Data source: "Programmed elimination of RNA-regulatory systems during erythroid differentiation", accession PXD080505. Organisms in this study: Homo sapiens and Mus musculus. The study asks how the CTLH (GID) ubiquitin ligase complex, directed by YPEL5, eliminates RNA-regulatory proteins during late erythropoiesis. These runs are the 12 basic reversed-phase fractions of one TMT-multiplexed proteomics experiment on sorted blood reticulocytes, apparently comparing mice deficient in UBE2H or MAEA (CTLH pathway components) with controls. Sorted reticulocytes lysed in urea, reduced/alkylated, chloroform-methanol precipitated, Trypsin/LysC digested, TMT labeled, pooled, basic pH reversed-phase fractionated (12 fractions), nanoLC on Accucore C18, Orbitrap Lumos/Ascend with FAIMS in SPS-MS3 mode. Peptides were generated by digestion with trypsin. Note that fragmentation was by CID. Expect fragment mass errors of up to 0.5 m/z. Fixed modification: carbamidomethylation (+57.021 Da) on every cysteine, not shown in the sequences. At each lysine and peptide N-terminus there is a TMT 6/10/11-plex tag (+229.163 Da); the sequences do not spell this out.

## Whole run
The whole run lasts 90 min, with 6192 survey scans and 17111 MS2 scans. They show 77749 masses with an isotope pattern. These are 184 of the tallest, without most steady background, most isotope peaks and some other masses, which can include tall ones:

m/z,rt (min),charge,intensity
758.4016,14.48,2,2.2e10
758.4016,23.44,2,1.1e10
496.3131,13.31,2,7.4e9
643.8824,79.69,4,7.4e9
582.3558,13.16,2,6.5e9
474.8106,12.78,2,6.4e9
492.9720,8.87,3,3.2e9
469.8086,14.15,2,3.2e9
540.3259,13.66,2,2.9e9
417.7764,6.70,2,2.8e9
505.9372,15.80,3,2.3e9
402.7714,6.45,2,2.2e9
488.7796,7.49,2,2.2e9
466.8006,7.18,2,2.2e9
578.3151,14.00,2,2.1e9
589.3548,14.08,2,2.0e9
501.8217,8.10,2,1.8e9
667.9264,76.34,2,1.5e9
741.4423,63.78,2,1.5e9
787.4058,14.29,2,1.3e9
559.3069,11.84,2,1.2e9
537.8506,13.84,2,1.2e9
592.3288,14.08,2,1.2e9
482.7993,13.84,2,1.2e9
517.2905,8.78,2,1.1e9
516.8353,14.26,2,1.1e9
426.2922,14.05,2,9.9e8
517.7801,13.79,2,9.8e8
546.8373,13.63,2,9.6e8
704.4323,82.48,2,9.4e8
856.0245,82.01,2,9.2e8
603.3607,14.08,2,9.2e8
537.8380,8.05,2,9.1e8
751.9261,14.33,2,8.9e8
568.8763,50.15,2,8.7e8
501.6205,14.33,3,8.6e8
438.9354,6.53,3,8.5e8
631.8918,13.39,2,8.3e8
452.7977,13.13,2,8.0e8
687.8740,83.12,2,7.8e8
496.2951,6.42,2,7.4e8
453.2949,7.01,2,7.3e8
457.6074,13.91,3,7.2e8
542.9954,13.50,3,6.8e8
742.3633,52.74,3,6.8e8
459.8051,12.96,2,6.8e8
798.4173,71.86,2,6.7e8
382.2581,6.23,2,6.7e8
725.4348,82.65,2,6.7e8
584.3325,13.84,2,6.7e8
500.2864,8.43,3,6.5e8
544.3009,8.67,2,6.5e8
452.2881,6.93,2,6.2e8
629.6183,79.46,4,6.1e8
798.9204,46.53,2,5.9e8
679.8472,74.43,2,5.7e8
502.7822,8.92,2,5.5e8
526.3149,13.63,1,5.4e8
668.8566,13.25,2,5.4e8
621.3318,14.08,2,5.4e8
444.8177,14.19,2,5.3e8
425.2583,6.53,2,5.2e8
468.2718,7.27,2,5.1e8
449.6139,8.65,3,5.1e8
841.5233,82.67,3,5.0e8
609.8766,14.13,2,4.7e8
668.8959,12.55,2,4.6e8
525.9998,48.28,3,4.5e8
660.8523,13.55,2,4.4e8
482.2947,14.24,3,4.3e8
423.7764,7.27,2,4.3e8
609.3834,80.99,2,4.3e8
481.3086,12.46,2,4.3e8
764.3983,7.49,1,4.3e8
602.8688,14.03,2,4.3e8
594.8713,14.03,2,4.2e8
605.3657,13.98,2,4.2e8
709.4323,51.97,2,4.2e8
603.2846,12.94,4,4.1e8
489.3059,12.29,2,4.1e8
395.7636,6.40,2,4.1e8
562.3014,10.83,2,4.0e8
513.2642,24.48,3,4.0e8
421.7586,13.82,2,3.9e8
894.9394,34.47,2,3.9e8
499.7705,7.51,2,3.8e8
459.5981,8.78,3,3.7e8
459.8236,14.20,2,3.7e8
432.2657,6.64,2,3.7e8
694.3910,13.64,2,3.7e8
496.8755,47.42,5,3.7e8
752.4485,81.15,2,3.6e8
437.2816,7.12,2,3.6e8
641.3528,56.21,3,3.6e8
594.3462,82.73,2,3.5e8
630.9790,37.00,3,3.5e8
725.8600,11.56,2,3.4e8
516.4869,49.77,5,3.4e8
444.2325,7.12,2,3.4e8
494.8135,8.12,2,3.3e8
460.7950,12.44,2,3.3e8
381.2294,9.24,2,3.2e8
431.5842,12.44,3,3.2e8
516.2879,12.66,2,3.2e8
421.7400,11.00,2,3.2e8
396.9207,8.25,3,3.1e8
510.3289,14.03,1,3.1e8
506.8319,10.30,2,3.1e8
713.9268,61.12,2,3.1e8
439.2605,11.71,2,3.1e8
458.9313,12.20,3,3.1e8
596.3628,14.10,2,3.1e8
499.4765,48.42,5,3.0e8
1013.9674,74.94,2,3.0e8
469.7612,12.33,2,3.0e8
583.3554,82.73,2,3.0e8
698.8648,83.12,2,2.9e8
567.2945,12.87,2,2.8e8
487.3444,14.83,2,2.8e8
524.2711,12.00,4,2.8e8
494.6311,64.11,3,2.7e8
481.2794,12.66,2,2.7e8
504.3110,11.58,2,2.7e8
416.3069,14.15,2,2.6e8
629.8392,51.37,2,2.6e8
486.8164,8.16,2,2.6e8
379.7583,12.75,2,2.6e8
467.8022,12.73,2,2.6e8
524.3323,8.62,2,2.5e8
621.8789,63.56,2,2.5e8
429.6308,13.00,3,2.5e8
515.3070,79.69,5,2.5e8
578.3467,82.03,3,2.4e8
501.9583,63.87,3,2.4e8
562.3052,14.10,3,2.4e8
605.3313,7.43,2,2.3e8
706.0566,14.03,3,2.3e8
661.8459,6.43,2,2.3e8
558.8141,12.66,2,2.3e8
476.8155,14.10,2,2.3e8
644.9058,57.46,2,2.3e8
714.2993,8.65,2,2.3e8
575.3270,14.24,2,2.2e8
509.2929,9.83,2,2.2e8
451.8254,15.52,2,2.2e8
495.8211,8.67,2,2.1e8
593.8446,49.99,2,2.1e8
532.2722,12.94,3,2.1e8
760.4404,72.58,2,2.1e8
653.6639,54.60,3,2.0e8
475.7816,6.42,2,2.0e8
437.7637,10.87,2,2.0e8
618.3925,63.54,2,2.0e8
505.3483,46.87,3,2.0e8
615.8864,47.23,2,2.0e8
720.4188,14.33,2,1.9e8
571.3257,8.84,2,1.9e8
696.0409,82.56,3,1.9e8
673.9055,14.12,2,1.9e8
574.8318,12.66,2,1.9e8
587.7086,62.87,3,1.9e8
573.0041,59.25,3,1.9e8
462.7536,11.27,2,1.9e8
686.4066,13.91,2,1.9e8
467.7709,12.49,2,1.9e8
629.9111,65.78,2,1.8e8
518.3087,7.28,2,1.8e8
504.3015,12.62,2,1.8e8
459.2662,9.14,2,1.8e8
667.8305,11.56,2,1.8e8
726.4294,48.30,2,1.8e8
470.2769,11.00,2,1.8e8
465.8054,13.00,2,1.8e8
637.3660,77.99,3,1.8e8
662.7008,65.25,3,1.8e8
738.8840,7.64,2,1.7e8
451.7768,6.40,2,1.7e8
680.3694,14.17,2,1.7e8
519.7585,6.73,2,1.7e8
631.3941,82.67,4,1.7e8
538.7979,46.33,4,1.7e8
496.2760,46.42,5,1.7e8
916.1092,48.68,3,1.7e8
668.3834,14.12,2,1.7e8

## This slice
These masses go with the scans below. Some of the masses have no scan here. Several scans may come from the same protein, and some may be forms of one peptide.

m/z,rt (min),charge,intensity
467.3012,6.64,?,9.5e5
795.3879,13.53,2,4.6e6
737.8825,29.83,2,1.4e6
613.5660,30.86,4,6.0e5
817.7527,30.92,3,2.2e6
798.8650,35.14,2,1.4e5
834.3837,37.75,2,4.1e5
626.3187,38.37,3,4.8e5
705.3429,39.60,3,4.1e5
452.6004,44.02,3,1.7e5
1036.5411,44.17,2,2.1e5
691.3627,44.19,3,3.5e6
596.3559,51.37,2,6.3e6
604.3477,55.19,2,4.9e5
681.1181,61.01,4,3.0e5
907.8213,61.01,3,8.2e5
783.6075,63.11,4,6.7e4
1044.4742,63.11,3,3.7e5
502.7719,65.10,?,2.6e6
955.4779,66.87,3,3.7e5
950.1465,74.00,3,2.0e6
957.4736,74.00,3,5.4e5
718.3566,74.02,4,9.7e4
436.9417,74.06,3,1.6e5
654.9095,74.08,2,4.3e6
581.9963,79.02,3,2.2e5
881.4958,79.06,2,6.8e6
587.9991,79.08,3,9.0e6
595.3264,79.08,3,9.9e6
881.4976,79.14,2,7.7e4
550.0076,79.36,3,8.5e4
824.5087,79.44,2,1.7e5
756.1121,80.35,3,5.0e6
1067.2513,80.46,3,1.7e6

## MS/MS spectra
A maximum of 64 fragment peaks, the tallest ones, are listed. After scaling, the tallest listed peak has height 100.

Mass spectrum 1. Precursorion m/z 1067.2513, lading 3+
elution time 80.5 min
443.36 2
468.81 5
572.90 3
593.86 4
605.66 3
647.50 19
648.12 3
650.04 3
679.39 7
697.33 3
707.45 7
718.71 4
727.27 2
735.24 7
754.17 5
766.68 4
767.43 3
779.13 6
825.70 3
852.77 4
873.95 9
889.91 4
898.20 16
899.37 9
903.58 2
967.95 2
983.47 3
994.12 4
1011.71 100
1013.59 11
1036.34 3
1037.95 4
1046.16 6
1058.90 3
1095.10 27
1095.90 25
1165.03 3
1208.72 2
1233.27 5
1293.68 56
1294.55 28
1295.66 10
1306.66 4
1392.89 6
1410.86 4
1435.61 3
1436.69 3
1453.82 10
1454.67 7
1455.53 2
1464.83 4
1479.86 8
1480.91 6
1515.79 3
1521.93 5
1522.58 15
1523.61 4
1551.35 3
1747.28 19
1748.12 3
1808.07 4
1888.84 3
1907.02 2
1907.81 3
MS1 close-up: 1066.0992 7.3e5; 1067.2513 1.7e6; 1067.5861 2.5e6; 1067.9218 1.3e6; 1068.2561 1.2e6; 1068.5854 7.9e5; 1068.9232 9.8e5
What each peak is: 679.39 -> y7; 1293.68 -> y10 +PCK; 647.50 -> y10^2; 1392.89 -> y11 +V; 1479.86 -> y12 +S; 1747.28 -> y15 +PVA; 873.95 -> y15^2; 1095.10 -> y19^2; 1233.27 -> y21^2 +YL; 735.24 -> b5; 898.20 -> b6 +Y; 1011.71 -> b7 +L; 1306.66 -> b10 +PPT; 1453.82 -> b11 +F; 1808.07 -> b15; 1907.02 -> b16 +V; 1464.83 -> b24^2; 707.45 -> a5; 899.37 -> b6+i; 1294.55 -> y10+i; 1454.67 -> b11+i; 1480.91 -> y12+i; 1748.12 -> y15+i
Possible identities:
1. TGPSYYLPPTFPVASVPCKPGGPVPR - 99%
Protein: Phosphoribosylformylglycinamidine synthase (Pfas, Q5SUR0)

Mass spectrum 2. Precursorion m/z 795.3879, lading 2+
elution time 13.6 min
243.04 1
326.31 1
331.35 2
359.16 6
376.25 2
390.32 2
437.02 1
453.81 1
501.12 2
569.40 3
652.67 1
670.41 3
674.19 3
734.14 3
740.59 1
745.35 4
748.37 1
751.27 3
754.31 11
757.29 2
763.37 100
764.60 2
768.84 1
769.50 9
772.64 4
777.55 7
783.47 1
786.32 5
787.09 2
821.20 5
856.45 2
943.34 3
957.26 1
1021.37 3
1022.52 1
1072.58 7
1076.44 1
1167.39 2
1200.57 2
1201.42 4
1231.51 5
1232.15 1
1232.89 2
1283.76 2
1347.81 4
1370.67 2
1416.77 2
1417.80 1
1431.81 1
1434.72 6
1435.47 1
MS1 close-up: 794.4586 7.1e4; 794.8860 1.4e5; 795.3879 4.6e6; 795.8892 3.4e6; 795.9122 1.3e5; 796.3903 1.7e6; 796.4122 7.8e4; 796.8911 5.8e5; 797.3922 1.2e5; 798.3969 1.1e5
What each peak is: 734.14 -> y6; 821.20 -> y7 +S; 1021.37 -> y9 +TV; 1231.51 -> y11 +PI; 359.16 -> b1 +E; 569.40 -> b3 +PI; 670.41 -> b4 +T; 769.50 -> b5 +V; 856.45 -> b6 +S; 1072.58 -> b8 +SE; 1200.57 -> b9 +Q; 1347.81 -> b10 +M(+15.99); 1434.72 -> b11 +S; 501.12 -> y4-NH3; 786.32 -> precursor-H2O^2; 1022.52 -> y9+i
Possible identities:
1. EPITVSSEQM(+15.99)SH - 99%
Protein: Carbonic anhydrase 2 (Ca2, P00920)

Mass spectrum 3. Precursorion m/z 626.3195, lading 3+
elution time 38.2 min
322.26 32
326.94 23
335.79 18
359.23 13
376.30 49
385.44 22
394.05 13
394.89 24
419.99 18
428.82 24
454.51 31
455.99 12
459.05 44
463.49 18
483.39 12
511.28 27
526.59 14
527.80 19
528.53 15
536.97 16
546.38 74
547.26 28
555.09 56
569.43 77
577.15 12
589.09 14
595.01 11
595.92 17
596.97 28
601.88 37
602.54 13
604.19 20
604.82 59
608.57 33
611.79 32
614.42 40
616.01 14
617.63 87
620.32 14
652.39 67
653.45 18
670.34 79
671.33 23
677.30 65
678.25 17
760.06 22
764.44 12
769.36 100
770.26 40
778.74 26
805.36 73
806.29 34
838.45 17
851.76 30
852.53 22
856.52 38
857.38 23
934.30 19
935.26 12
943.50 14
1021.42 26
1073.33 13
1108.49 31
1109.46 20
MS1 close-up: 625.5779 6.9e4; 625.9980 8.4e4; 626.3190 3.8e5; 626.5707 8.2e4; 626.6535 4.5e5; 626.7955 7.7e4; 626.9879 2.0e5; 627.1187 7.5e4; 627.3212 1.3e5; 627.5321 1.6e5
Against scan 2, this peptide measures about 287.18 Da heavier. Recurring here: that scan's b1, b3, b4, b5 and b6. Moved by the same mass: scan 2's y6 to 1021.42 (y8 here), y7 to 1108.49 (y9 here).
What each peak is: 322.26 -> y2 +FR; 459.05 -> y3 +H; 546.38 -> y4 +S; 677.30 -> y5 +M; 805.36 -> y6 +Q; 934.30 -> y7 +E; 1021.42 -> y8 +S; 511.28 -> y8^2; 1108.49 -> y9 +S; 555.09 -> y9^2; 604.19 -> y10^2 +V; 760.06 -> y13^2 +PIT; 359.23 -> b1 +E; 569.43 -> b3 +PI; 670.34 -> b4 +T; 769.36 -> b5 +V; 856.52 -> b6 +S; 943.50 -> b7 +S; 536.97 -> b8^2 +E; 778.74 -> b12^2; 851.76 -> b13^2 +F; 652.39 -> b4-H2O; 838.45 -> b6-H2O; 463.49 -> b7-H2O^2; 527.80 -> b8-H2O^2; 620.32 -> precursor-H2O^3; 547.26 -> y4+i; 653.45 -> b4-H2O+i; 671.33 -> b4+i; 678.25 -> y5+i; 770.26 -> b5+i; 806.29 -> y6+i; 857.38 -> b6+i; 935.26 -> y7+i; 1109.46 -> y9+i
Possible identities:
1. EPITVSSEQMSHFR - 99%
Protein: Carbonic anhydrase 2 (Ca2, P00920)

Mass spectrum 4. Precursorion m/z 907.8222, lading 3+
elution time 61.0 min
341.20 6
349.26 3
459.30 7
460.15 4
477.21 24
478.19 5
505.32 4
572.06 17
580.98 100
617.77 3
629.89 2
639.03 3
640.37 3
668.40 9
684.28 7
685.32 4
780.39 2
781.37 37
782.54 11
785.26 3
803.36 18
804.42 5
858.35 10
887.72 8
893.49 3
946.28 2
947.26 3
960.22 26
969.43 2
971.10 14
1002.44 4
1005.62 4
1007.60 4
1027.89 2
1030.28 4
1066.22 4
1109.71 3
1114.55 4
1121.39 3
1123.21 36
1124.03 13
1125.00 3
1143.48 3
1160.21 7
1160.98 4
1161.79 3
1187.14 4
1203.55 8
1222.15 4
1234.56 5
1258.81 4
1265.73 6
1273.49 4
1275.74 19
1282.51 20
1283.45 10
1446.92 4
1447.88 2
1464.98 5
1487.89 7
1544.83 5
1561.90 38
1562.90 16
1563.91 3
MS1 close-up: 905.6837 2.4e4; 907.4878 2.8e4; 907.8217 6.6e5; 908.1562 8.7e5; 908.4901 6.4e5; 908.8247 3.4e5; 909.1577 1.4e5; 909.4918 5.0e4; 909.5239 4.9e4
What each peak is: 349.26 -> y3 +SSR; 477.21 -> y4 +Q; 803.36 -> y7 +PND; 580.98 -> y8^2 +K; 1275.74 -> y9 +D; 1487.89 -> y11 +LV; 858.35 -> y13^2 +NI; 971.10 -> y15^2 +PE; 505.32 -> b3 +SST; 668.40 -> b4 +Y; 1007.60 -> b7 +LPE; 1234.56 -> b9 +NI; 1446.92 -> b11 +LV; 1561.90 -> b12 +D; 960.22 -> b13^2 +K; 1123.21 -> b16^2 +PND; 1187.14 -> b17^2 +Q; 1544.83 -> b12-NH3; 781.37 -> b5 or b12^2; 478.19 -> y4+i; 804.42 -> y7+i; 1447.88 -> b11+i; 1562.90 -> b12+i
Possible identities:
1. SSTYLPENILVDKPNDQSSR - 99%
Protein: Muskelin (Mkln1, O89050)

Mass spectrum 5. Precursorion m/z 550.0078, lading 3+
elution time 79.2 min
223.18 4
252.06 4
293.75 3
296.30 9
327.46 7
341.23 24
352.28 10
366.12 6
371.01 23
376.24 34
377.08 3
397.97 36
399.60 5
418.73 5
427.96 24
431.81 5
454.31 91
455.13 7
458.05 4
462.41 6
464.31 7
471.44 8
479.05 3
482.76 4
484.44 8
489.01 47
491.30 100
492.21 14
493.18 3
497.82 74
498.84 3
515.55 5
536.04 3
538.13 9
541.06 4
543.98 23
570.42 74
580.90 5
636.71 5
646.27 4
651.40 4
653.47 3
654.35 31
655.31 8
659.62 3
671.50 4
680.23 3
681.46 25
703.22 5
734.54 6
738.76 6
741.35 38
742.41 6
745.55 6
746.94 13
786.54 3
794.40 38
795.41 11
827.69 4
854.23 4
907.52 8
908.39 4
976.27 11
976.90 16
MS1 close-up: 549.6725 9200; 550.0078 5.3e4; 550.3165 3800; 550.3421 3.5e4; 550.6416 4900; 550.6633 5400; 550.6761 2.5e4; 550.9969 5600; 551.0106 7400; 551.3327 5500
What each peak is: 376.24 -> y1 +K; 491.30 -> y2 +D; 654.35 -> y3 +Y; 741.35 -> y4 +S; 427.96 -> y5^2 +I; 484.44 -> y6^2 +L; 681.46 -> b4; 341.23 -> b4^2; 794.40 -> b5 +L; 397.97 -> b5^2; 907.52 -> b6 +I; 454.31 -> b6^2; 497.82 -> b7^2 +S; 489.01 -> b7-H2O^2; 570.42 -> b8-H2O^2; 543.98 -> precursor-H2O^3; 377.08 -> y1+i; 492.21 -> y2+i; 655.31 -> y3+i; 742.41 -> y4+i; 795.41 -> b5+i; 908.39 -> b6+i
Possible identities:
1. LQPLLISYDK - 99%
Protein: Carbonic anhydrase 2 (Ca2, P00920)

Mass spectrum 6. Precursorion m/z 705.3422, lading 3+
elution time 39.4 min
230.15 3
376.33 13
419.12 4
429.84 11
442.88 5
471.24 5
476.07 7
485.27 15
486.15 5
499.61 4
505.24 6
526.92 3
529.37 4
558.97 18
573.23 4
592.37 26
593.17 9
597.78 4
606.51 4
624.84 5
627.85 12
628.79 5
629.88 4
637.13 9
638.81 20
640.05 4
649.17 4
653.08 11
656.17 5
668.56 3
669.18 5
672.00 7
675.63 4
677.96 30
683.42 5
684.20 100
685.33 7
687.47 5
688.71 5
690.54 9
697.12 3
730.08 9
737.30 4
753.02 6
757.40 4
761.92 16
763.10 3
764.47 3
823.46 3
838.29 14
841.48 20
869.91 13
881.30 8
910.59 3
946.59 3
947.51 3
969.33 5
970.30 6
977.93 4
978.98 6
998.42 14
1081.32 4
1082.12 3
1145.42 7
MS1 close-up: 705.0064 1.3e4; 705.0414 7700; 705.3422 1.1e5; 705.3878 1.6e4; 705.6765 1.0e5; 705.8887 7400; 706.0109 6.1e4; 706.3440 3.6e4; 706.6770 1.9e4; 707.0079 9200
What each peak is: 376.33 -> y1 +K; 505.24 -> y2 +E; 592.37 -> y3 +S; 838.29 -> y5 +MD; 998.42 -> y6 +C; 1145.42 -> y7 +M(+15.99); 573.23 -> y7^2; 637.13 -> y8^2 +Q; 841.48 -> b5; 485.27 -> b6^2 +Q; 558.97 -> b7^2 +M(+15.99); 638.81 -> b8^2 +C; 761.92 -> b10^2 +MD; 869.91 -> b12^2 +SE; 823.46 -> b5-H2O; 593.17 -> y3+i
Possible identities:
1. LVFDHQM(+15.99)CMDSEK - 99%
Protein: Muskelin (Mkln1, O89050)

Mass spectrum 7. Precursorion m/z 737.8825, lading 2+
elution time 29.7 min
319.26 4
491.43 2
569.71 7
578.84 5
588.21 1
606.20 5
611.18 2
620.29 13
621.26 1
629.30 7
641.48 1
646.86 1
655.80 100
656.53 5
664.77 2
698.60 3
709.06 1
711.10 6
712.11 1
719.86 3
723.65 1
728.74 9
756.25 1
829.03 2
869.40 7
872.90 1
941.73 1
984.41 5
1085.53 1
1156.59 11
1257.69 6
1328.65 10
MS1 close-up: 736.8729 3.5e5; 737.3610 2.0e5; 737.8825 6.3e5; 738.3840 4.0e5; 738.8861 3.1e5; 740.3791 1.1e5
What each peak is: 319.26 -> y3 +TAQ; 491.43 -> y5 +TA; 606.20 -> y6 +D; 869.40 -> b6; 984.41 -> b7 +D; 1085.53 -> b8 +T; 1156.59 -> b9 +A; 1257.69 -> b10 +T; 1328.65 -> b11 +A; 728.74 -> precursor-H2O^2
Possible identities:
1. QSPVDIDTATAQ - 99%
Protein: Carbonic anhydrase 2 (Ca2, P00920)

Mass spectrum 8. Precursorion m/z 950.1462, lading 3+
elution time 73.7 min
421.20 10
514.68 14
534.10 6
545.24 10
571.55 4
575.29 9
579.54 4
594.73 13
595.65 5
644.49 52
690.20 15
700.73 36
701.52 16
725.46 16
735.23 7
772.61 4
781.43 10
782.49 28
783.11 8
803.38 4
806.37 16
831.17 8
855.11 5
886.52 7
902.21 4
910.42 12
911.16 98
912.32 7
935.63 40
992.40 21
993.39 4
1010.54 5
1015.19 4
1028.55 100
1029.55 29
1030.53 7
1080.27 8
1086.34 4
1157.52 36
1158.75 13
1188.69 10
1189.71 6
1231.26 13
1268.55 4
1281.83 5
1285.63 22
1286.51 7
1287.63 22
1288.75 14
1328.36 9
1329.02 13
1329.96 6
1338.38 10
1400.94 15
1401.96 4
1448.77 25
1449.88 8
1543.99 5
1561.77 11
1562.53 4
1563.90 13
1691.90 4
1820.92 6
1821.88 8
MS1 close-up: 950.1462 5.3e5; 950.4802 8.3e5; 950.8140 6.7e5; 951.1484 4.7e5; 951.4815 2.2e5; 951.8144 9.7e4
What each peak is: 575.29 -> y5; 690.20 -> y6 +D; 803.38 -> y7 +L; 1028.55 -> y9 +PQ; 514.68 -> y9^2; 1157.52 -> y10 +E; 579.54 -> y10^2; 1285.63 -> y11 +Q; 1448.77 -> y12 +Y; 1561.77 -> y13 +L; 781.43 -> y13^2; 831.17 -> y14^2 +V; 735.23 -> b5; 806.37 -> b6 +A; 935.63 -> b7 +E; 992.40 -> b8 +G; 545.24 -> b9^2 +P; 1188.69 -> b10 +V; 1287.63 -> b11 +V; 644.49 -> b11^2; 1400.94 -> b12 +L; 700.73 -> b12^2; 1563.90 -> b13 +Y; 782.49 -> b13^2; 1691.90 -> b14 +Q; 1820.92 -> b15 +E; 911.16 -> b15^2; 1080.27 -> b18^2 +PQL; 1010.54 -> y9-H2O; 1268.55 -> y11-NH3; 772.61 -> y13-H2O^2; 902.21 -> b15-H2O^2; 993.39 -> b8+i; 1029.55 -> y9+i; 1189.71 -> b10+i; 1286.51 -> y11+i; 1288.75 -> b11+i; 1401.96 -> b12+i; 1449.88 -> y12+i; 1821.88 -> b15+i
Possible identities:
1. ESSMAAEGPVVLYQEPQLDDATLR - 99%
Protein: Phosphatidylinositol-3,5-bisphosphate 3-phosphatase MTMR3 (Mtmr3, Q8K296)

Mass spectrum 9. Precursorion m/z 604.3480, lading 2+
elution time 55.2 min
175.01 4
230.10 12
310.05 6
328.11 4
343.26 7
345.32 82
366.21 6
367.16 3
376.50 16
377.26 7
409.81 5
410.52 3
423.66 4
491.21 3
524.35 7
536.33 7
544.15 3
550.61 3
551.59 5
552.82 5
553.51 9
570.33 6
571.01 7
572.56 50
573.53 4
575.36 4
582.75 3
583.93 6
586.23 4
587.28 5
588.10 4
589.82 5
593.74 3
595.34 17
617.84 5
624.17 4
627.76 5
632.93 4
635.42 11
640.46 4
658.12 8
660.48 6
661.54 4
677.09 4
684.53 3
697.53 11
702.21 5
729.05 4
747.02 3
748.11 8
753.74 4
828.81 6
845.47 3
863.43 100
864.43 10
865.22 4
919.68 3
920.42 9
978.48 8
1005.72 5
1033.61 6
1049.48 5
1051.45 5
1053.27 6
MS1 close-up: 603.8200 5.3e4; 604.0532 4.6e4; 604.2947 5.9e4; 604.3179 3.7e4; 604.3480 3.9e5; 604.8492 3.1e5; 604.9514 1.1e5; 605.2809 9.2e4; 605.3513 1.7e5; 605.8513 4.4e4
What each peak is: 175.01 -> y1 +R; 345.32 -> y3 +GL; 343.26 -> b1 +L; 635.42 -> b3 +YE; 863.43 -> b5 +LD; 920.42 -> b6 +G; 1033.61 -> b7 +L; 328.11 -> y3-NH3; 845.47 -> b5-H2O; 595.34 -> precursor-H2O^2; 864.43 -> b5+i
Possible identities:
1. LYELDGLR - 99%
Protein: Ubiquitin carboxyl-terminal hydrolase isozyme L5 (Uchl5, Q9WUP7)

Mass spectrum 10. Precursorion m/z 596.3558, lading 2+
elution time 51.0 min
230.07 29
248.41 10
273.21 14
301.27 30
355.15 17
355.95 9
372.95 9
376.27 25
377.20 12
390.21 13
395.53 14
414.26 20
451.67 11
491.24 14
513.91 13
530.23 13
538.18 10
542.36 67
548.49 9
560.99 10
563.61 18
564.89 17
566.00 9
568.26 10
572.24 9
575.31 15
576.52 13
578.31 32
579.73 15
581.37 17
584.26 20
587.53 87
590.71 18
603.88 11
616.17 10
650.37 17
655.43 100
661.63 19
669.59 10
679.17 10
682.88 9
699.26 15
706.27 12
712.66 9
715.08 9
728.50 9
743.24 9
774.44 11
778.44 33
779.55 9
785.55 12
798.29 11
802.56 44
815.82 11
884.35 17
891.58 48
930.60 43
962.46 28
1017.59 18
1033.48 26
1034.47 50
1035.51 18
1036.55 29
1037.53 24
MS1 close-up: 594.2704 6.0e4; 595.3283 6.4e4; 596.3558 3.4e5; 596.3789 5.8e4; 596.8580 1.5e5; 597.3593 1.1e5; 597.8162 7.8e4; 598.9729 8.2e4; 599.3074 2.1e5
What each peak is: 390.21 -> y3 +QSR; 650.37 -> y5 +LF; 778.44 -> y6 +Q; 891.58 -> y7 +L; 301.27 -> b1 +A; 414.26 -> b2 +L; 542.36 -> b3 +Q; 655.43 -> b4 +L; 802.56 -> b5 +F; 930.60 -> b6 +Q; 1017.59 -> b7 +S; 273.21 -> a1; 587.53 -> precursor-H2O^2; 779.55 -> y6+i
Possible identities:
1. ALQLFQSR - 99%
Protein: Sphingosine kinase 1 (Sphk1, Q8CI15)

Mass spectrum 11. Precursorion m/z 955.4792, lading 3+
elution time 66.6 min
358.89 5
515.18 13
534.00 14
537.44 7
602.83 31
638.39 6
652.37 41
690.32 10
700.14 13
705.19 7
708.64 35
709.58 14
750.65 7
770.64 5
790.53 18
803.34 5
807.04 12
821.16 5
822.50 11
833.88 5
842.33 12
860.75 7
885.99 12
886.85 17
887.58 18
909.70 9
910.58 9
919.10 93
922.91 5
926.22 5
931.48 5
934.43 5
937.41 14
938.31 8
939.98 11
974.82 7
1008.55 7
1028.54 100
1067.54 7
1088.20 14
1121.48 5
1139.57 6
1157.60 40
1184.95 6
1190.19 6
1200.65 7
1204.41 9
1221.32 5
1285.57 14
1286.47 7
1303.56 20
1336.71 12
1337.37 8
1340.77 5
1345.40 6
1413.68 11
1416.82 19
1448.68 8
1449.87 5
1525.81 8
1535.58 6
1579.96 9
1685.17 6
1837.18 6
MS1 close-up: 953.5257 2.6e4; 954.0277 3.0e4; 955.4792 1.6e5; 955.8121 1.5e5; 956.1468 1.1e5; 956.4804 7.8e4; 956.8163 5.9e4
Compared with scan 8, this peptide measures about 16.00 Da heavier. Shared peaks include scan 8's y6, y7, y9, y10, y11 and y12. Shifted by that mass: scan 8's b6 to 822.50, b8 to 1008.55, b10 to 1204.41, b11 to 1303.56, b12 to 1416.82.
What each peak is: 690.32 -> y6; 803.34 -> y7 +L; 931.48 -> y8 +Q; 1028.54 -> y9 +P; 1157.60 -> y10 +E; 1285.57 -> y11 +Q; 1448.68 -> y12 +Y; 822.50 -> b6; 1008.55 -> b8 +EG; 1204.41 -> b10 +PV; 602.83 -> b10^2; 1303.56 -> b11 +V; 1416.82 -> b12 +L; 708.64 -> b12^2; 1579.96 -> b13 +Y; 790.53 -> b13^2; 919.10 -> b15^2 +QE; 1088.20 -> b18^2 +PQL; 1139.57 -> y10-H2O; 700.14 -> b12-H2O^2; 1336.71 -> b23-H2O^2; 515.18 -> b3-H2O or y9^2; 652.37 -> b11^2 or a4; 1286.47 -> y11+i; 1449.87 -> y12+i
Possible identities:
1. ESSM(+15.99)AAEGPVVLYQEPQLDDATLR - 99%
Protein: Phosphatidylinositol-3,5-bisphosphate 3-phosphatase MTMR3 (Mtmr3, Q8K296)

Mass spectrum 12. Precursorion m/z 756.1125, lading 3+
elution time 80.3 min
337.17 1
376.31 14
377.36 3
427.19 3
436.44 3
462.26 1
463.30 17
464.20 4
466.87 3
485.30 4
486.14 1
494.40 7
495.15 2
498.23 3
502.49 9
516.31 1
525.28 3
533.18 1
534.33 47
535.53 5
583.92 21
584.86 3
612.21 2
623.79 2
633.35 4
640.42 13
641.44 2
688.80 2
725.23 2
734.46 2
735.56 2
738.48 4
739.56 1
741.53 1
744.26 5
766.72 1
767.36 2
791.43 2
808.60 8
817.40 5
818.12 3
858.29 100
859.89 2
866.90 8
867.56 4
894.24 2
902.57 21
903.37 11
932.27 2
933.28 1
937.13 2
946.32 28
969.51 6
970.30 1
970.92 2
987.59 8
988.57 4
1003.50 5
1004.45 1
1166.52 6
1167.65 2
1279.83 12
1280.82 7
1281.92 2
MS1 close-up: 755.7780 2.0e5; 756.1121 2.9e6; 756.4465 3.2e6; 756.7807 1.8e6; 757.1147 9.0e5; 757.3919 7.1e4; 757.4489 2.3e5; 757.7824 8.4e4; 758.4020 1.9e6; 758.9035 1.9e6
What each peak is: 376.31 -> y1 +K; 463.30 -> y2 +S; 534.33 -> y3 +A; 633.35 -> y4 +V; 791.43 -> y6 +GT; 987.59 -> y8 +PV; 494.40 -> y8^2; 1003.50 -> b7; 502.49 -> b7^2; 1166.52 -> b8 +Y; 583.92 -> b8^2; 1279.83 -> b9 +L; 640.42 -> b9^2; 738.48 -> b11^2 +PV; 866.90 -> b14^2 +GTV; 902.57 -> b15^2 +A; 946.32 -> b16^2 +S; 485.30 -> y8-H2O^2; 858.29 -> b14-H2O^2; 377.36 -> y1+i; 464.20 -> y2+i; 535.53 -> y3+i; 988.57 -> y8+i; 1004.45 -> b7+i; 1167.65 -> b8+i; 1280.82 -> b9+i
Possible identities:
1. IYQGQLAYLPVGTVASK - 99%
Protein: Sphingosine kinase 1 (Sphk1, Q8CI15)

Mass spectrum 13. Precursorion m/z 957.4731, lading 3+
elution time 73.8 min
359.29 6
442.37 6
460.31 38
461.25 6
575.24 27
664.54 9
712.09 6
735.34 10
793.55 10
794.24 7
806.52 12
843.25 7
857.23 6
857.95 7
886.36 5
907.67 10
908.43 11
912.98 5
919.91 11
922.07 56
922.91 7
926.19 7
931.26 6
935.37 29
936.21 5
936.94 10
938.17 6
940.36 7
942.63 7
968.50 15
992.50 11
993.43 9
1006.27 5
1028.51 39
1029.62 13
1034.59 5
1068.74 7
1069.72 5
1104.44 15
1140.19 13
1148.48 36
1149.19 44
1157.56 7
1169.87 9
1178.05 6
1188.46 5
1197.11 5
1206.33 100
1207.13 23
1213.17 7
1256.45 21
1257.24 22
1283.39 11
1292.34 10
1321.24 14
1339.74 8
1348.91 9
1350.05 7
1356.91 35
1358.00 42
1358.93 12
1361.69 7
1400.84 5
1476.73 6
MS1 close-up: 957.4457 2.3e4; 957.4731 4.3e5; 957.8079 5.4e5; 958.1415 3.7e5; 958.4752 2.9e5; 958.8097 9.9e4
Relative to scan 8, the neutral mass is about 21.98 Da heavier. Shared peaks include that scan's b5, b6, b7, b8, b10, b12, y5 and y9. Moved by the same mass, divided by the ion's charge: that scan's b15^2 to 922.07.
What each peak is: 460.31 -> y4; 575.24 -> y5 +D; 1028.51 -> y9; 968.50 -> y17^2; 1068.74 -> y19^2 +AE; 1104.44 -> y20^2 +A; 1169.87 -> y21^2 +M; 1213.17 -> y22^2 +S; 1256.45 -> y23^2 +S; 359.29 -> b1 +E; 664.54 -> b4 +SSM; 735.34 -> b5 +A; 806.52 -> b6 +A; 935.37 -> b7 +E; 992.50 -> b8 +G; 1188.46 -> b10 +PV; 1400.84 -> b12 +VL; 922.07 -> b15^2 +YQE(+21.98); 1034.59 -> b17^2 +PQ; 1148.48 -> b19^2 +LD; 1206.33 -> b20^2 +D; 1292.34 -> b22^2 +AT; 1348.91 -> b23^2 +L; 442.37 -> y4-H2O; 912.98 -> b15-H2O^2; 1197.11 -> b20-H2O^2; 1283.39 -> b22-H2O^2; 1339.74 -> b23-H2O^2; 461.25 -> y4+i; 936.21 -> b7+i; 1029.62 -> y9+i
Possible identities:
1. ESSMAAEGPVVLYQEPQLDDATLR + a sodium ion in place of a proton (+21.982 Da) (site open) - 90%
Protein: Phosphatidylinositol-3,5-bisphosphate 3-phosphatase MTMR3 (Mtmr3, Q8K296)

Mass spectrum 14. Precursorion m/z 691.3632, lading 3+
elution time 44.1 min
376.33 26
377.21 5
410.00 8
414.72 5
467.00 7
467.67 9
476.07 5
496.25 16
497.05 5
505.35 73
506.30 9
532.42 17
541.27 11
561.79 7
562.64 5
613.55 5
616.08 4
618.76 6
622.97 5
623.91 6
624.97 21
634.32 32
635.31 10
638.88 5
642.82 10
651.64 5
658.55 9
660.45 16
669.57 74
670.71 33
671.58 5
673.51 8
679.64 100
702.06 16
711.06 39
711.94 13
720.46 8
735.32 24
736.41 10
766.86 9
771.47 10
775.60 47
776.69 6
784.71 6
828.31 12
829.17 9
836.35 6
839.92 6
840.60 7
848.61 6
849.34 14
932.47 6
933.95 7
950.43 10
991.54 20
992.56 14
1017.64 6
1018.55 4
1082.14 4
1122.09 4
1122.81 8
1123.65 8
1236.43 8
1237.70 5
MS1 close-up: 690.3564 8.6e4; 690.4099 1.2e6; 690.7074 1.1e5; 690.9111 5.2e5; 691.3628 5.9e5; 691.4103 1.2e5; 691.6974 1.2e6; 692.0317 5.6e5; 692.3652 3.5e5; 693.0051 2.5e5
What each peak is: 376.33 -> y1 +K; 505.35 -> y2 +E; 634.32 -> y3 +E; 735.32 -> y4 +T; 836.35 -> y5 +T; 950.43 -> y6 +N; 541.27 -> y7^2 +M; 622.97 -> y8^2 +Y; 771.47 -> b5; 991.54 -> b7 +GY; 496.25 -> b7^2; 561.79 -> b8^2 +M; 618.76 -> b9^2 +N; 669.57 -> b10^2 +T; 849.34 -> b13^2 +TEE; 932.47 -> y6-H2O; 532.42 -> y7-H2O^2; 660.45 -> b10-H2O^2; 711.06 -> b11-H2O^2; 775.60 -> b12-H2O^2; 839.92 -> b13-H2O^2; 377.21 -> y1+i; 506.30 -> y2+i; 635.31 -> y3+i; 736.41 -> y4+i; 992.56 -> b7+i
Possible identities:
1. ISNNLGYMNTTEEK - 99%
Protein: Ubiquitin carboxyl-terminal hydrolase 32 (Usp32, F8VPZ3)

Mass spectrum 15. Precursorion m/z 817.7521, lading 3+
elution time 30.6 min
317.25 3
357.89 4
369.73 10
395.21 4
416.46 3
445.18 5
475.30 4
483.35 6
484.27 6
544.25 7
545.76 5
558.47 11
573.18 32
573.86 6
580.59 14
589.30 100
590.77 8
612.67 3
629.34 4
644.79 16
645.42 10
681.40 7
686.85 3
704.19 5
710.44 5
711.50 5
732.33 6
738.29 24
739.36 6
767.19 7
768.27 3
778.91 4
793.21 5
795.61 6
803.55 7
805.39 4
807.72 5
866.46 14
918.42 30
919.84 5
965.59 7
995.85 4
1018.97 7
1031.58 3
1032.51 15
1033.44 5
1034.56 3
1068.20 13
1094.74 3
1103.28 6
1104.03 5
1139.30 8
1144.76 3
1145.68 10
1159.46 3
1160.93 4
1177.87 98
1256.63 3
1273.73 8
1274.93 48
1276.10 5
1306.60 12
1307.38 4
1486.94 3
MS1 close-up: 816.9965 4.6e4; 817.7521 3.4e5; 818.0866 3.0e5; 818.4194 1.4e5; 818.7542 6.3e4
What each peak is: 317.25 -> y3 +AAR; 416.46 -> y4 +V; 544.25 -> y5 +Q; 681.40 -> y6 +H; 738.29 -> y7 +G; 369.73 -> y7^2; 866.46 -> y8 +Q; 965.59 -> y9 +V; 483.35 -> y9^2; 1177.87 -> y11 +PD; 589.30 -> y11^2; 1306.60 -> y12 +E; 710.44 -> y13^2 +L; 445.18 -> b2 +QS; 558.47 -> b3 +L; 645.42 -> b4 +S; 732.33 -> b5 +S; 803.55 -> b6 +A; 918.42 -> b7 +D; 1032.51 -> b8 +N; 1145.68 -> b9 +L; 573.18 -> b9^2; 1274.93 -> b10 +E; 1486.94 -> b12 +PD; 1068.20 -> b18^2; 1139.30 -> b20^2 +AA; 580.59 -> y11-H2O^2; 644.79 -> y12-H2O^2; 1256.63 -> b10-H2O; 739.36 -> y7+i; 1033.44 -> b8+i; 1276.10 -> b10+i
Possible identities:
1. QSLSSADNLEPDVQGHQVAAR - 99%
Protein: Brefeldin A-inhibited guanine nucleotide-exchange protein 2 (Arfgef2, A2A5R2)

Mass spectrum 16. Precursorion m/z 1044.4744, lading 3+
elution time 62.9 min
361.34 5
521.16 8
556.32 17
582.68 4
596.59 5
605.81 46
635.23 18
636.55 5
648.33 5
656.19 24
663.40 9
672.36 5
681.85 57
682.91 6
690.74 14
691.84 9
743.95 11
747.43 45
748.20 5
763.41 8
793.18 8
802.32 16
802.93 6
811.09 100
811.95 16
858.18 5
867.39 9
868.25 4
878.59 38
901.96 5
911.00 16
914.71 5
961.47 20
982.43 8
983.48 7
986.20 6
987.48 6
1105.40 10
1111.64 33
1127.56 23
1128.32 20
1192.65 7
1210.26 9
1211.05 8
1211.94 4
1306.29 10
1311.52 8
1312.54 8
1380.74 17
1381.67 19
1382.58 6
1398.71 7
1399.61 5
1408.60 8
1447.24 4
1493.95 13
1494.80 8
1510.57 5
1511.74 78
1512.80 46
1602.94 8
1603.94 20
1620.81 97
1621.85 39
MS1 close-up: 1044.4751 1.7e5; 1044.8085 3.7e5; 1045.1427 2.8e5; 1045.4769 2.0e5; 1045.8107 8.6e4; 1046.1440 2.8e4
What each peak is: 361.34 -> y3 +VSR; 521.16 -> y4 +C; 635.23 -> y5 +N; 763.41 -> y6 +Q; 878.59 -> y7 +D; 1105.40 -> y9 +NL; 1408.60 -> y12 +SES; 1620.81 -> y14 +PD; 811.09 -> y14^2; 911.00 -> y16^2 +SI; 663.40 -> b4; 982.43 -> b7 +FGD; 1111.64 -> b8 +E; 556.32 -> b8^2; 605.81 -> b9^2 +V; 1311.52 -> b10 +T; 1398.71 -> b11 +S; 1511.74 -> b12 +I; 1127.56 -> b19^2; 1306.29 -> b22^2 +DQN; 901.96 -> y16-H2O^2; 1380.74 -> b11-H2O; 1381.67 -> b11-NH3; 1493.95 -> b12-H2O; 867.39 -> b6 or y15^2; 961.47 -> y17^2 or b16-H2O^2; 1382.58 -> b11-NH3+i; 1399.61 -> b11+i; 1512.80 -> b12+i; 1621.85 -> y14+i
Possible identities:
1. FNGDFGDEVTSIPDSESNLDQNCVSR - 99%
Protein: Phosphatidylinositol-3,5-bisphosphate 3-phosphatase MTMR3 (Mtmr3, Q8K296)

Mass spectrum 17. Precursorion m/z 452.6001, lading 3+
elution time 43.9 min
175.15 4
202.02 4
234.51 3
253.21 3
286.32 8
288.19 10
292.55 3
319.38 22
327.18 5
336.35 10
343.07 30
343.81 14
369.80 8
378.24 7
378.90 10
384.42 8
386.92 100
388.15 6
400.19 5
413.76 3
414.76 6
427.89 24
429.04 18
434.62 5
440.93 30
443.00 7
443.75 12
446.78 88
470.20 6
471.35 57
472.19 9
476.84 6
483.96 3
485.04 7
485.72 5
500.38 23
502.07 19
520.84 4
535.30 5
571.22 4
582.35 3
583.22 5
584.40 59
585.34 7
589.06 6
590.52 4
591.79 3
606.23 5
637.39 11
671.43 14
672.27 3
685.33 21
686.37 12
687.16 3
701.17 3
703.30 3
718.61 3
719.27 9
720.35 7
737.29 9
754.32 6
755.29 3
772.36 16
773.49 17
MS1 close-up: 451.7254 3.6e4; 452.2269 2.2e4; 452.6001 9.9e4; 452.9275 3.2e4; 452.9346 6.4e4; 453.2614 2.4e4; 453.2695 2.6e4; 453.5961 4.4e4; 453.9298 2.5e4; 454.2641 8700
What each peak is: 175.15 -> y1 +R; 288.19 -> y2 +I; 571.22 -> y5 +S(-18.01)DV; 286.32 -> y5^2; 685.33 -> y6 +N; 343.07 -> y6^2; 772.36 -> y7 +S; 386.92 -> y7^2; 400.19 -> b2 +GL; 471.35 -> b3 +A; 584.40 -> b4 +L; 671.43 -> b5 +S; 336.35 -> b5^2; 427.89 -> b7^2 +NS(-18.01); 446.78 -> precursor-H2O^3; 472.19 -> b3+i; 585.34 -> b4+i; 672.27 -> b5+i; 686.37 -> y6+i
Possible identities:
1. GLALSNS(-18.01)DVIR - 55%
2. GLALS(-18.01)NSDVIR - 25%
Protein: Ubiquitin carboxyl-terminal hydrolase isozyme L5 (Uchl5, Q9WUP7)

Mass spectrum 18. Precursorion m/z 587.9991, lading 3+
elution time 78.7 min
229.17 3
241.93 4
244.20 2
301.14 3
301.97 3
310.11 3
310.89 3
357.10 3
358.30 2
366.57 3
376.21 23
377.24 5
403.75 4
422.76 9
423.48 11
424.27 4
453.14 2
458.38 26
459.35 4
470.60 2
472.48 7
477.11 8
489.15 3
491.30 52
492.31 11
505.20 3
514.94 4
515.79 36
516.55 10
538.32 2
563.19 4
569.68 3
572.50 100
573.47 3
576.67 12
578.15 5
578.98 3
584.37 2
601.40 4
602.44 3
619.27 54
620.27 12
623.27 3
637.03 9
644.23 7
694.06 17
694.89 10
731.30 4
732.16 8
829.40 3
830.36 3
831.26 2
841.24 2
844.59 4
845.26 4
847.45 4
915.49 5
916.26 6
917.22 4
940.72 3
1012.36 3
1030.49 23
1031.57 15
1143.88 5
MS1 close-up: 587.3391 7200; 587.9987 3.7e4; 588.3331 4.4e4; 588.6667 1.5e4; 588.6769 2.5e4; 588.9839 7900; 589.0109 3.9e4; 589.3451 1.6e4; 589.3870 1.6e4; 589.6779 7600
What each peak is: 376.21 -> y1 +K; 491.30 -> y2 +D; 619.27 -> y3 +Q; 310.11 -> y3^2; 847.45 -> y5 +DL; 731.30 -> b4; 422.76 -> b5^2 +L; 915.49 -> b6 +A; 458.38 -> b6^2; 1030.49 -> b7 +D; 515.79 -> b7^2; 572.50 -> b8^2 +L; 694.06 -> b10^2 +QD; 601.40 -> y3-H2O; 829.40 -> y5-H2O; 830.36 -> y5-NH3; 584.37 -> b3-H2O; 377.24 -> y1+i; 492.31 -> y2+i; 620.27 -> y3+i
Possible identities:
1. VLCELADLQDK - 99%
Protein: T-complex protein 1 subunit alpha (Tcp1, P11983)

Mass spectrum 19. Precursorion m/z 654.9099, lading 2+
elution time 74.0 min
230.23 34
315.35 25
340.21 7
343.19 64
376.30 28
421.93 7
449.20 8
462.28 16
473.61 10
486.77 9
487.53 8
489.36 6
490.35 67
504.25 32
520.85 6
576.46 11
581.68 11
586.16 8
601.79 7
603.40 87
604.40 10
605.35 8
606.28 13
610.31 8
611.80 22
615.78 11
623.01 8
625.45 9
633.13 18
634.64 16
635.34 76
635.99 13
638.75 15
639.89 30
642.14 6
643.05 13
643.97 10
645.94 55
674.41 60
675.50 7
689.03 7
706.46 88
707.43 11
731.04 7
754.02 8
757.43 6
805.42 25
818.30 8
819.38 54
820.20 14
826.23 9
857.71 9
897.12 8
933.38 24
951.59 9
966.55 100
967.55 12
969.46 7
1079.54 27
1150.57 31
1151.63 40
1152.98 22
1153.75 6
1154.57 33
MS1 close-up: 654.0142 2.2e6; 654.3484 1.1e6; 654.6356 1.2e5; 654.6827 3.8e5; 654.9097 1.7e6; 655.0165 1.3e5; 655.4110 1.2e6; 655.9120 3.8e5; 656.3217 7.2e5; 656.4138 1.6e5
What each peak is: 376.30 -> y1 +K; 504.25 -> y2 +Q; 635.34 -> y3 +M; 706.46 -> y4 +A; 819.38 -> y5 +L; 966.55 -> y6 +F; 343.19 -> b1 +L; 490.35 -> b2 +F; 603.40 -> b3 +L; 674.41 -> b4 +A; 805.42 -> b5 +M; 933.38 -> b6 +Q; 315.35 -> a1; 462.28 -> a2; 645.94 -> precursor-H2O^2; 604.40 -> b3+i; 675.50 -> b4+i; 707.43 -> y4+i; 820.20 -> y5+i; 967.55 -> y6+i
Possible identities:
1. LFLAMQK - 99%
Protein: Sphingosine kinase 1 (Sphk1, Q8CI15)

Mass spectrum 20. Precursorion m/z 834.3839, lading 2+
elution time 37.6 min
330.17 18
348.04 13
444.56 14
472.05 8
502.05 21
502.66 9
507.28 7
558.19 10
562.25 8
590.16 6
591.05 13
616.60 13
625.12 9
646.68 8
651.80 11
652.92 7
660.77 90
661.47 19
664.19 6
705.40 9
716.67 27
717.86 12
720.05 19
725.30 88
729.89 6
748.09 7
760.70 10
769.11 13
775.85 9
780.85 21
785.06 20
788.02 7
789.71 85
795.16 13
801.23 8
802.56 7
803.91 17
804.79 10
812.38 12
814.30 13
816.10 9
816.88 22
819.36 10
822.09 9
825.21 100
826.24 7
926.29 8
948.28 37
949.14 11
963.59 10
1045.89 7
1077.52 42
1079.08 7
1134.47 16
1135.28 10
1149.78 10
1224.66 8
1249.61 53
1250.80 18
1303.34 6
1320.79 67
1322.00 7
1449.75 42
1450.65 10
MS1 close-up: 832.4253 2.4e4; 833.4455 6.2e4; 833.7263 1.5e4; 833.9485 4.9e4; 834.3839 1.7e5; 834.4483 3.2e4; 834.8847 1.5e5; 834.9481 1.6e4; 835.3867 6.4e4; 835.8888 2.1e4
What each peak is: 348.04 -> y3 +EEA; 591.05 -> y6 +GDA; 720.05 -> y7 +E; 1224.66 -> y11; 558.19 -> b3 +TLN; 705.40 -> b4 +F; 819.36 -> b5 +N; 948.28 -> b6 +E; 1077.52 -> b7 +E; 1134.47 -> b8 +G; 1249.61 -> b9 +D; 1320.79 -> b10 +A; 1449.75 -> b11 +E; 330.17 -> y3-H2O; 801.23 -> b5-H2O; 802.56 -> b5-NH3; 825.21 -> precursor-H2O^2; 949.14 -> b6+i; 1135.28 -> b8+i; 1250.80 -> b9+i; 1450.65 -> b11+i
Possible identities:
1. TLNFNEEGDAEEA - 99%
Protein: Carbonic anhydrase 2 (Ca2, P00920)

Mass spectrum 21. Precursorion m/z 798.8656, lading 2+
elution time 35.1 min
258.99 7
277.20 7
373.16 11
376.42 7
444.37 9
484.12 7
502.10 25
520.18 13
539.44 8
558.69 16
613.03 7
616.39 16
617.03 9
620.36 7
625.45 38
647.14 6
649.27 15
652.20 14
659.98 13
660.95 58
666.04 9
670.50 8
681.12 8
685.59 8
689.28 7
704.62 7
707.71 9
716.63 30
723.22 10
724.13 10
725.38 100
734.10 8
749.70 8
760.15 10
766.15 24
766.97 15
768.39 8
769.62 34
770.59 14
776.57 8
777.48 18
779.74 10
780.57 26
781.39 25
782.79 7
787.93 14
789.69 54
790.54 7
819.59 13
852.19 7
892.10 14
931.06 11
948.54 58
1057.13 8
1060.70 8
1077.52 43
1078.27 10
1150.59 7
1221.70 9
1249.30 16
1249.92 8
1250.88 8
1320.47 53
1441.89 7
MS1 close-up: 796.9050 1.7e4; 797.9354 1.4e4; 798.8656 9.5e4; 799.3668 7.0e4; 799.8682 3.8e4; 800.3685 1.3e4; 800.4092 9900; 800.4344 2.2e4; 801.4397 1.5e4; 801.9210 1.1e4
Compared with scan 20, this peptide measures about 71.04 Da lighter. Shared peaks include scan 20's b5, b6, b7 and b10. Shifted by that mass: scan 20's y3 to 277.20 (y2 here), y6 to 520.18 (y5 here), y7 to 649.27 (y6 here).
What each peak is: 277.20 -> y2 +EE; 520.18 -> y5 +GDA; 649.27 -> y6 +E; 892.10 -> y8 +NE; 444.37 -> b2 +TL; 819.59 -> b5 +NFN; 948.54 -> b6 +E; 1077.52 -> b7 +E; 1320.47 -> b10 +GDA; 258.99 -> y2-H2O; 502.10 -> y5-H2O; 1060.70 -> b7-NH3; 789.69 -> precursor-H2O^2
Possible identities:
1. TLNFNEEGDAEE - 99%
Protein: Carbonic anhydrase 2 (Ca2, P00920)

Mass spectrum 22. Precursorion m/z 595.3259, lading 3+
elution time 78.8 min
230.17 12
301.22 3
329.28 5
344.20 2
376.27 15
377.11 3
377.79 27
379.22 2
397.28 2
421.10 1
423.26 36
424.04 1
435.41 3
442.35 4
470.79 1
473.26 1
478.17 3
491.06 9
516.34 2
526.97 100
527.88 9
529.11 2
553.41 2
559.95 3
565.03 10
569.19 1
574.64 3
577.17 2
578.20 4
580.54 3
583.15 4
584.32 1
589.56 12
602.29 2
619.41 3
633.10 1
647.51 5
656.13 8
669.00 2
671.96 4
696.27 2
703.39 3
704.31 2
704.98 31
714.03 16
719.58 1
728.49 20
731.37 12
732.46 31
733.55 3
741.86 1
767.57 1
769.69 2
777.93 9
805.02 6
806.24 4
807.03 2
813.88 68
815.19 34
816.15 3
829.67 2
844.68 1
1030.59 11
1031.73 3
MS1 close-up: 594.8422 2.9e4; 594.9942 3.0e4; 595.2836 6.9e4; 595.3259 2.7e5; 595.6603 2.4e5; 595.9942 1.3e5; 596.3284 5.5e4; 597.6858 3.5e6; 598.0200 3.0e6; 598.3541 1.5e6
Relative to scan 18, this peptide measures about 21.98 Da heavier. Recurring here: that scan's b4, y1 and y3. Shifted by that mass, divided by the ion's charge: scan 18's b7^2 to 526.97, b10^2 to 704.98.
What each peak is: 376.27 -> y1 +K; 619.41 -> y3 +QD; 732.46 -> y4 +L; 435.41 -> y5^2 +D(+21.98); 671.96 -> y9^2; 728.49 -> y10^2 +L; 329.28 -> b1 +V; 442.35 -> b2 +L; 731.37 -> b4 +CE; 526.97 -> b7^2 +LAD(+21.98); 647.51 -> b9^2 +LQ; 704.98 -> b10^2 +D; 301.22 -> a1; 703.39 -> a4; 589.56 -> precursor-H2O^3; 377.11 -> y1+i; 733.55 -> y4+i
Possible identities:
1. VLCELADLQDK plus a sodium ion in place of a proton (+21.982 Da), site not determined - 90%
Protein: T-complex protein 1 subunit alpha (Tcp1, P11983)

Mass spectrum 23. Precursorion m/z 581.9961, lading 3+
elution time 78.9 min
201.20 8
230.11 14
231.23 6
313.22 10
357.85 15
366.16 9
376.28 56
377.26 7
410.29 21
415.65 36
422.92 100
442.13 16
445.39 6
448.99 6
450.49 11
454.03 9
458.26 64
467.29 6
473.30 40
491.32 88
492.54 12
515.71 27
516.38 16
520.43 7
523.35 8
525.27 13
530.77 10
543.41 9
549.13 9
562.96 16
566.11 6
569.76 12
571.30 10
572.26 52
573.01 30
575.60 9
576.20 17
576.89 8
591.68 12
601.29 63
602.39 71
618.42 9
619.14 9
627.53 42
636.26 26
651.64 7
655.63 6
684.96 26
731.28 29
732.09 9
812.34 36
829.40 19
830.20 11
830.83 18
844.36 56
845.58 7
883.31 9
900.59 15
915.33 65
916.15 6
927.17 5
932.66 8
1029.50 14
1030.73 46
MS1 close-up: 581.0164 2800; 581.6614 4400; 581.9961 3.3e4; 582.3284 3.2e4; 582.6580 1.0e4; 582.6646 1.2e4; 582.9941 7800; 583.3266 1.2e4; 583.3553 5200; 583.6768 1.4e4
What each peak is: none made
Possible identities: not identified

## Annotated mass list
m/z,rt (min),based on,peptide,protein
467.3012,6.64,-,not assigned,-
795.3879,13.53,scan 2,EPITVSSEQM(+15.99)SH,Ca2
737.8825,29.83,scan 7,QSPVDIDTATAQ,Ca2
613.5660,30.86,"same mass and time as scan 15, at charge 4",QSLSSADNLEPDVQGHQVAAR,Arfgef2
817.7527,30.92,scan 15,QSLSSADNLEPDVQGHQVAAR,Arfgef2
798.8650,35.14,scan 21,TLNFNEEGDAEE,Ca2
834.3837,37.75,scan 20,TLNFNEEGDAEEA,Ca2
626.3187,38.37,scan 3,EPITVSSEQMSHFR,Ca2
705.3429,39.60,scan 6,LVFDHQM(+15.99)CMDSEK,Mkln1
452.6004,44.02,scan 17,GLALSNS(-18.01)DVIR (site uncertain),Uchl5
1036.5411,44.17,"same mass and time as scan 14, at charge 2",ISNNLGYMNTTEEK,Usp32
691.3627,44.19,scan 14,ISNNLGYMNTTEEK,Usp32
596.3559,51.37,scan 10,ALQLFQSR,Sphk1
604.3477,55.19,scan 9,LYELDGLR,Uchl5
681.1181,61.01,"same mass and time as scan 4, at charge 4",SSTYLPENILVDKPNDQSSR,Mkln1
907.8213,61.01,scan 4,SSTYLPENILVDKPNDQSSR,Mkln1
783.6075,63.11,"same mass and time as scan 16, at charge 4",FNGDFGDEVTSIPDSESNLDQNCVSR,Mtmr3
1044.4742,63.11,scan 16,FNGDFGDEVTSIPDSESNLDQNCVSR,Mtmr3
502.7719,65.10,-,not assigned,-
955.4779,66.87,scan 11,ESSM(+15.99)AAEGPVVLYQEPQLDDATLR,Mtmr3
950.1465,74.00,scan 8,ESSMAAEGPVVLYQEPQLDDATLR,Mtmr3
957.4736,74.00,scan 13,ESSMAAEGPVVLYQEPQLDDATLR + a sodium ion in place of a proton (+21.982 Da) (site open),Mtmr3
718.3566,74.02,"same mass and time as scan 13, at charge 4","ESSMAAEGPVVLYQEPQLDDATLR and a sodium ion in place of a proton (+21.982 Da), position not fixed by the fragments",Mtmr3
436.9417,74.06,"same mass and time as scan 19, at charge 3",LFLAMQK,Sphk1
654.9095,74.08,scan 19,LFLAMQK,Sphk1
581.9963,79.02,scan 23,not assigned,-
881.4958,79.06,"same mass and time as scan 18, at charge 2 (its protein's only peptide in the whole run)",VLCELADLQDK,Tcp1 (rests on one peptide)
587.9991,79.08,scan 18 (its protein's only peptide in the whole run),VLCELADLQDK,Tcp1 (rests on one peptide)
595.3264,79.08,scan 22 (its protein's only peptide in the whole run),"VLCELADLQDK plus a sodium ion in place of a proton (+21.982 Da), site not determined",Tcp1 (rests on one peptide)
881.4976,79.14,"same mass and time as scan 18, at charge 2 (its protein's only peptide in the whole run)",VLCELADLQDK,Tcp1 (rests on one peptide)
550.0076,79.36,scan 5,LQPLLISYDK,Ca2
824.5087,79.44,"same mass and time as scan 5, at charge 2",LQPLLISYDK,Ca2
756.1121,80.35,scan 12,IYQGQLAYLPVGTVASK,Sphk1
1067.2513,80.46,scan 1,TGPSYYLPPTFPVASVPCKPGGPVPR,Pfas

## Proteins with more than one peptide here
- Scans 2, 3, 5, 7, 20 and 21: 6 peptides of Carbonic anhydrase 2 (Ca2, P00920). These scans cover residues 28-39, 44-53 and 213-239 of its 260 residues.
- Scans 4 and 6: 2 peptides of Muskelin (Mkln1, O89050). These scans cover residues 27-46 and 386-398 of its 735 residues.
- Scans 8, 11, 13 and 16: 2 peptides of Phosphatidylinositol-3,5-bisphosphate 3-phosphatase MTMR3 (Mtmr3, Q8K296). These scans cover residues 726-749 and 1065-1090 of its 1196 residues.
- Scans 9 and 17: 2 peptides of Ubiquitin carboxyl-terminal hydrolase isozyme L5 (Uchl5, Q9WUP7). These scans cover residues 127-137 and 175-182 of its 329 residues.
- Scans 10, 12 and 19: 3 peptides of Sphingosine kinase 1 (Sphk1, Q8CI15). These scans cover residues 30-37, 205-221 and 301-307 of its 382 residues.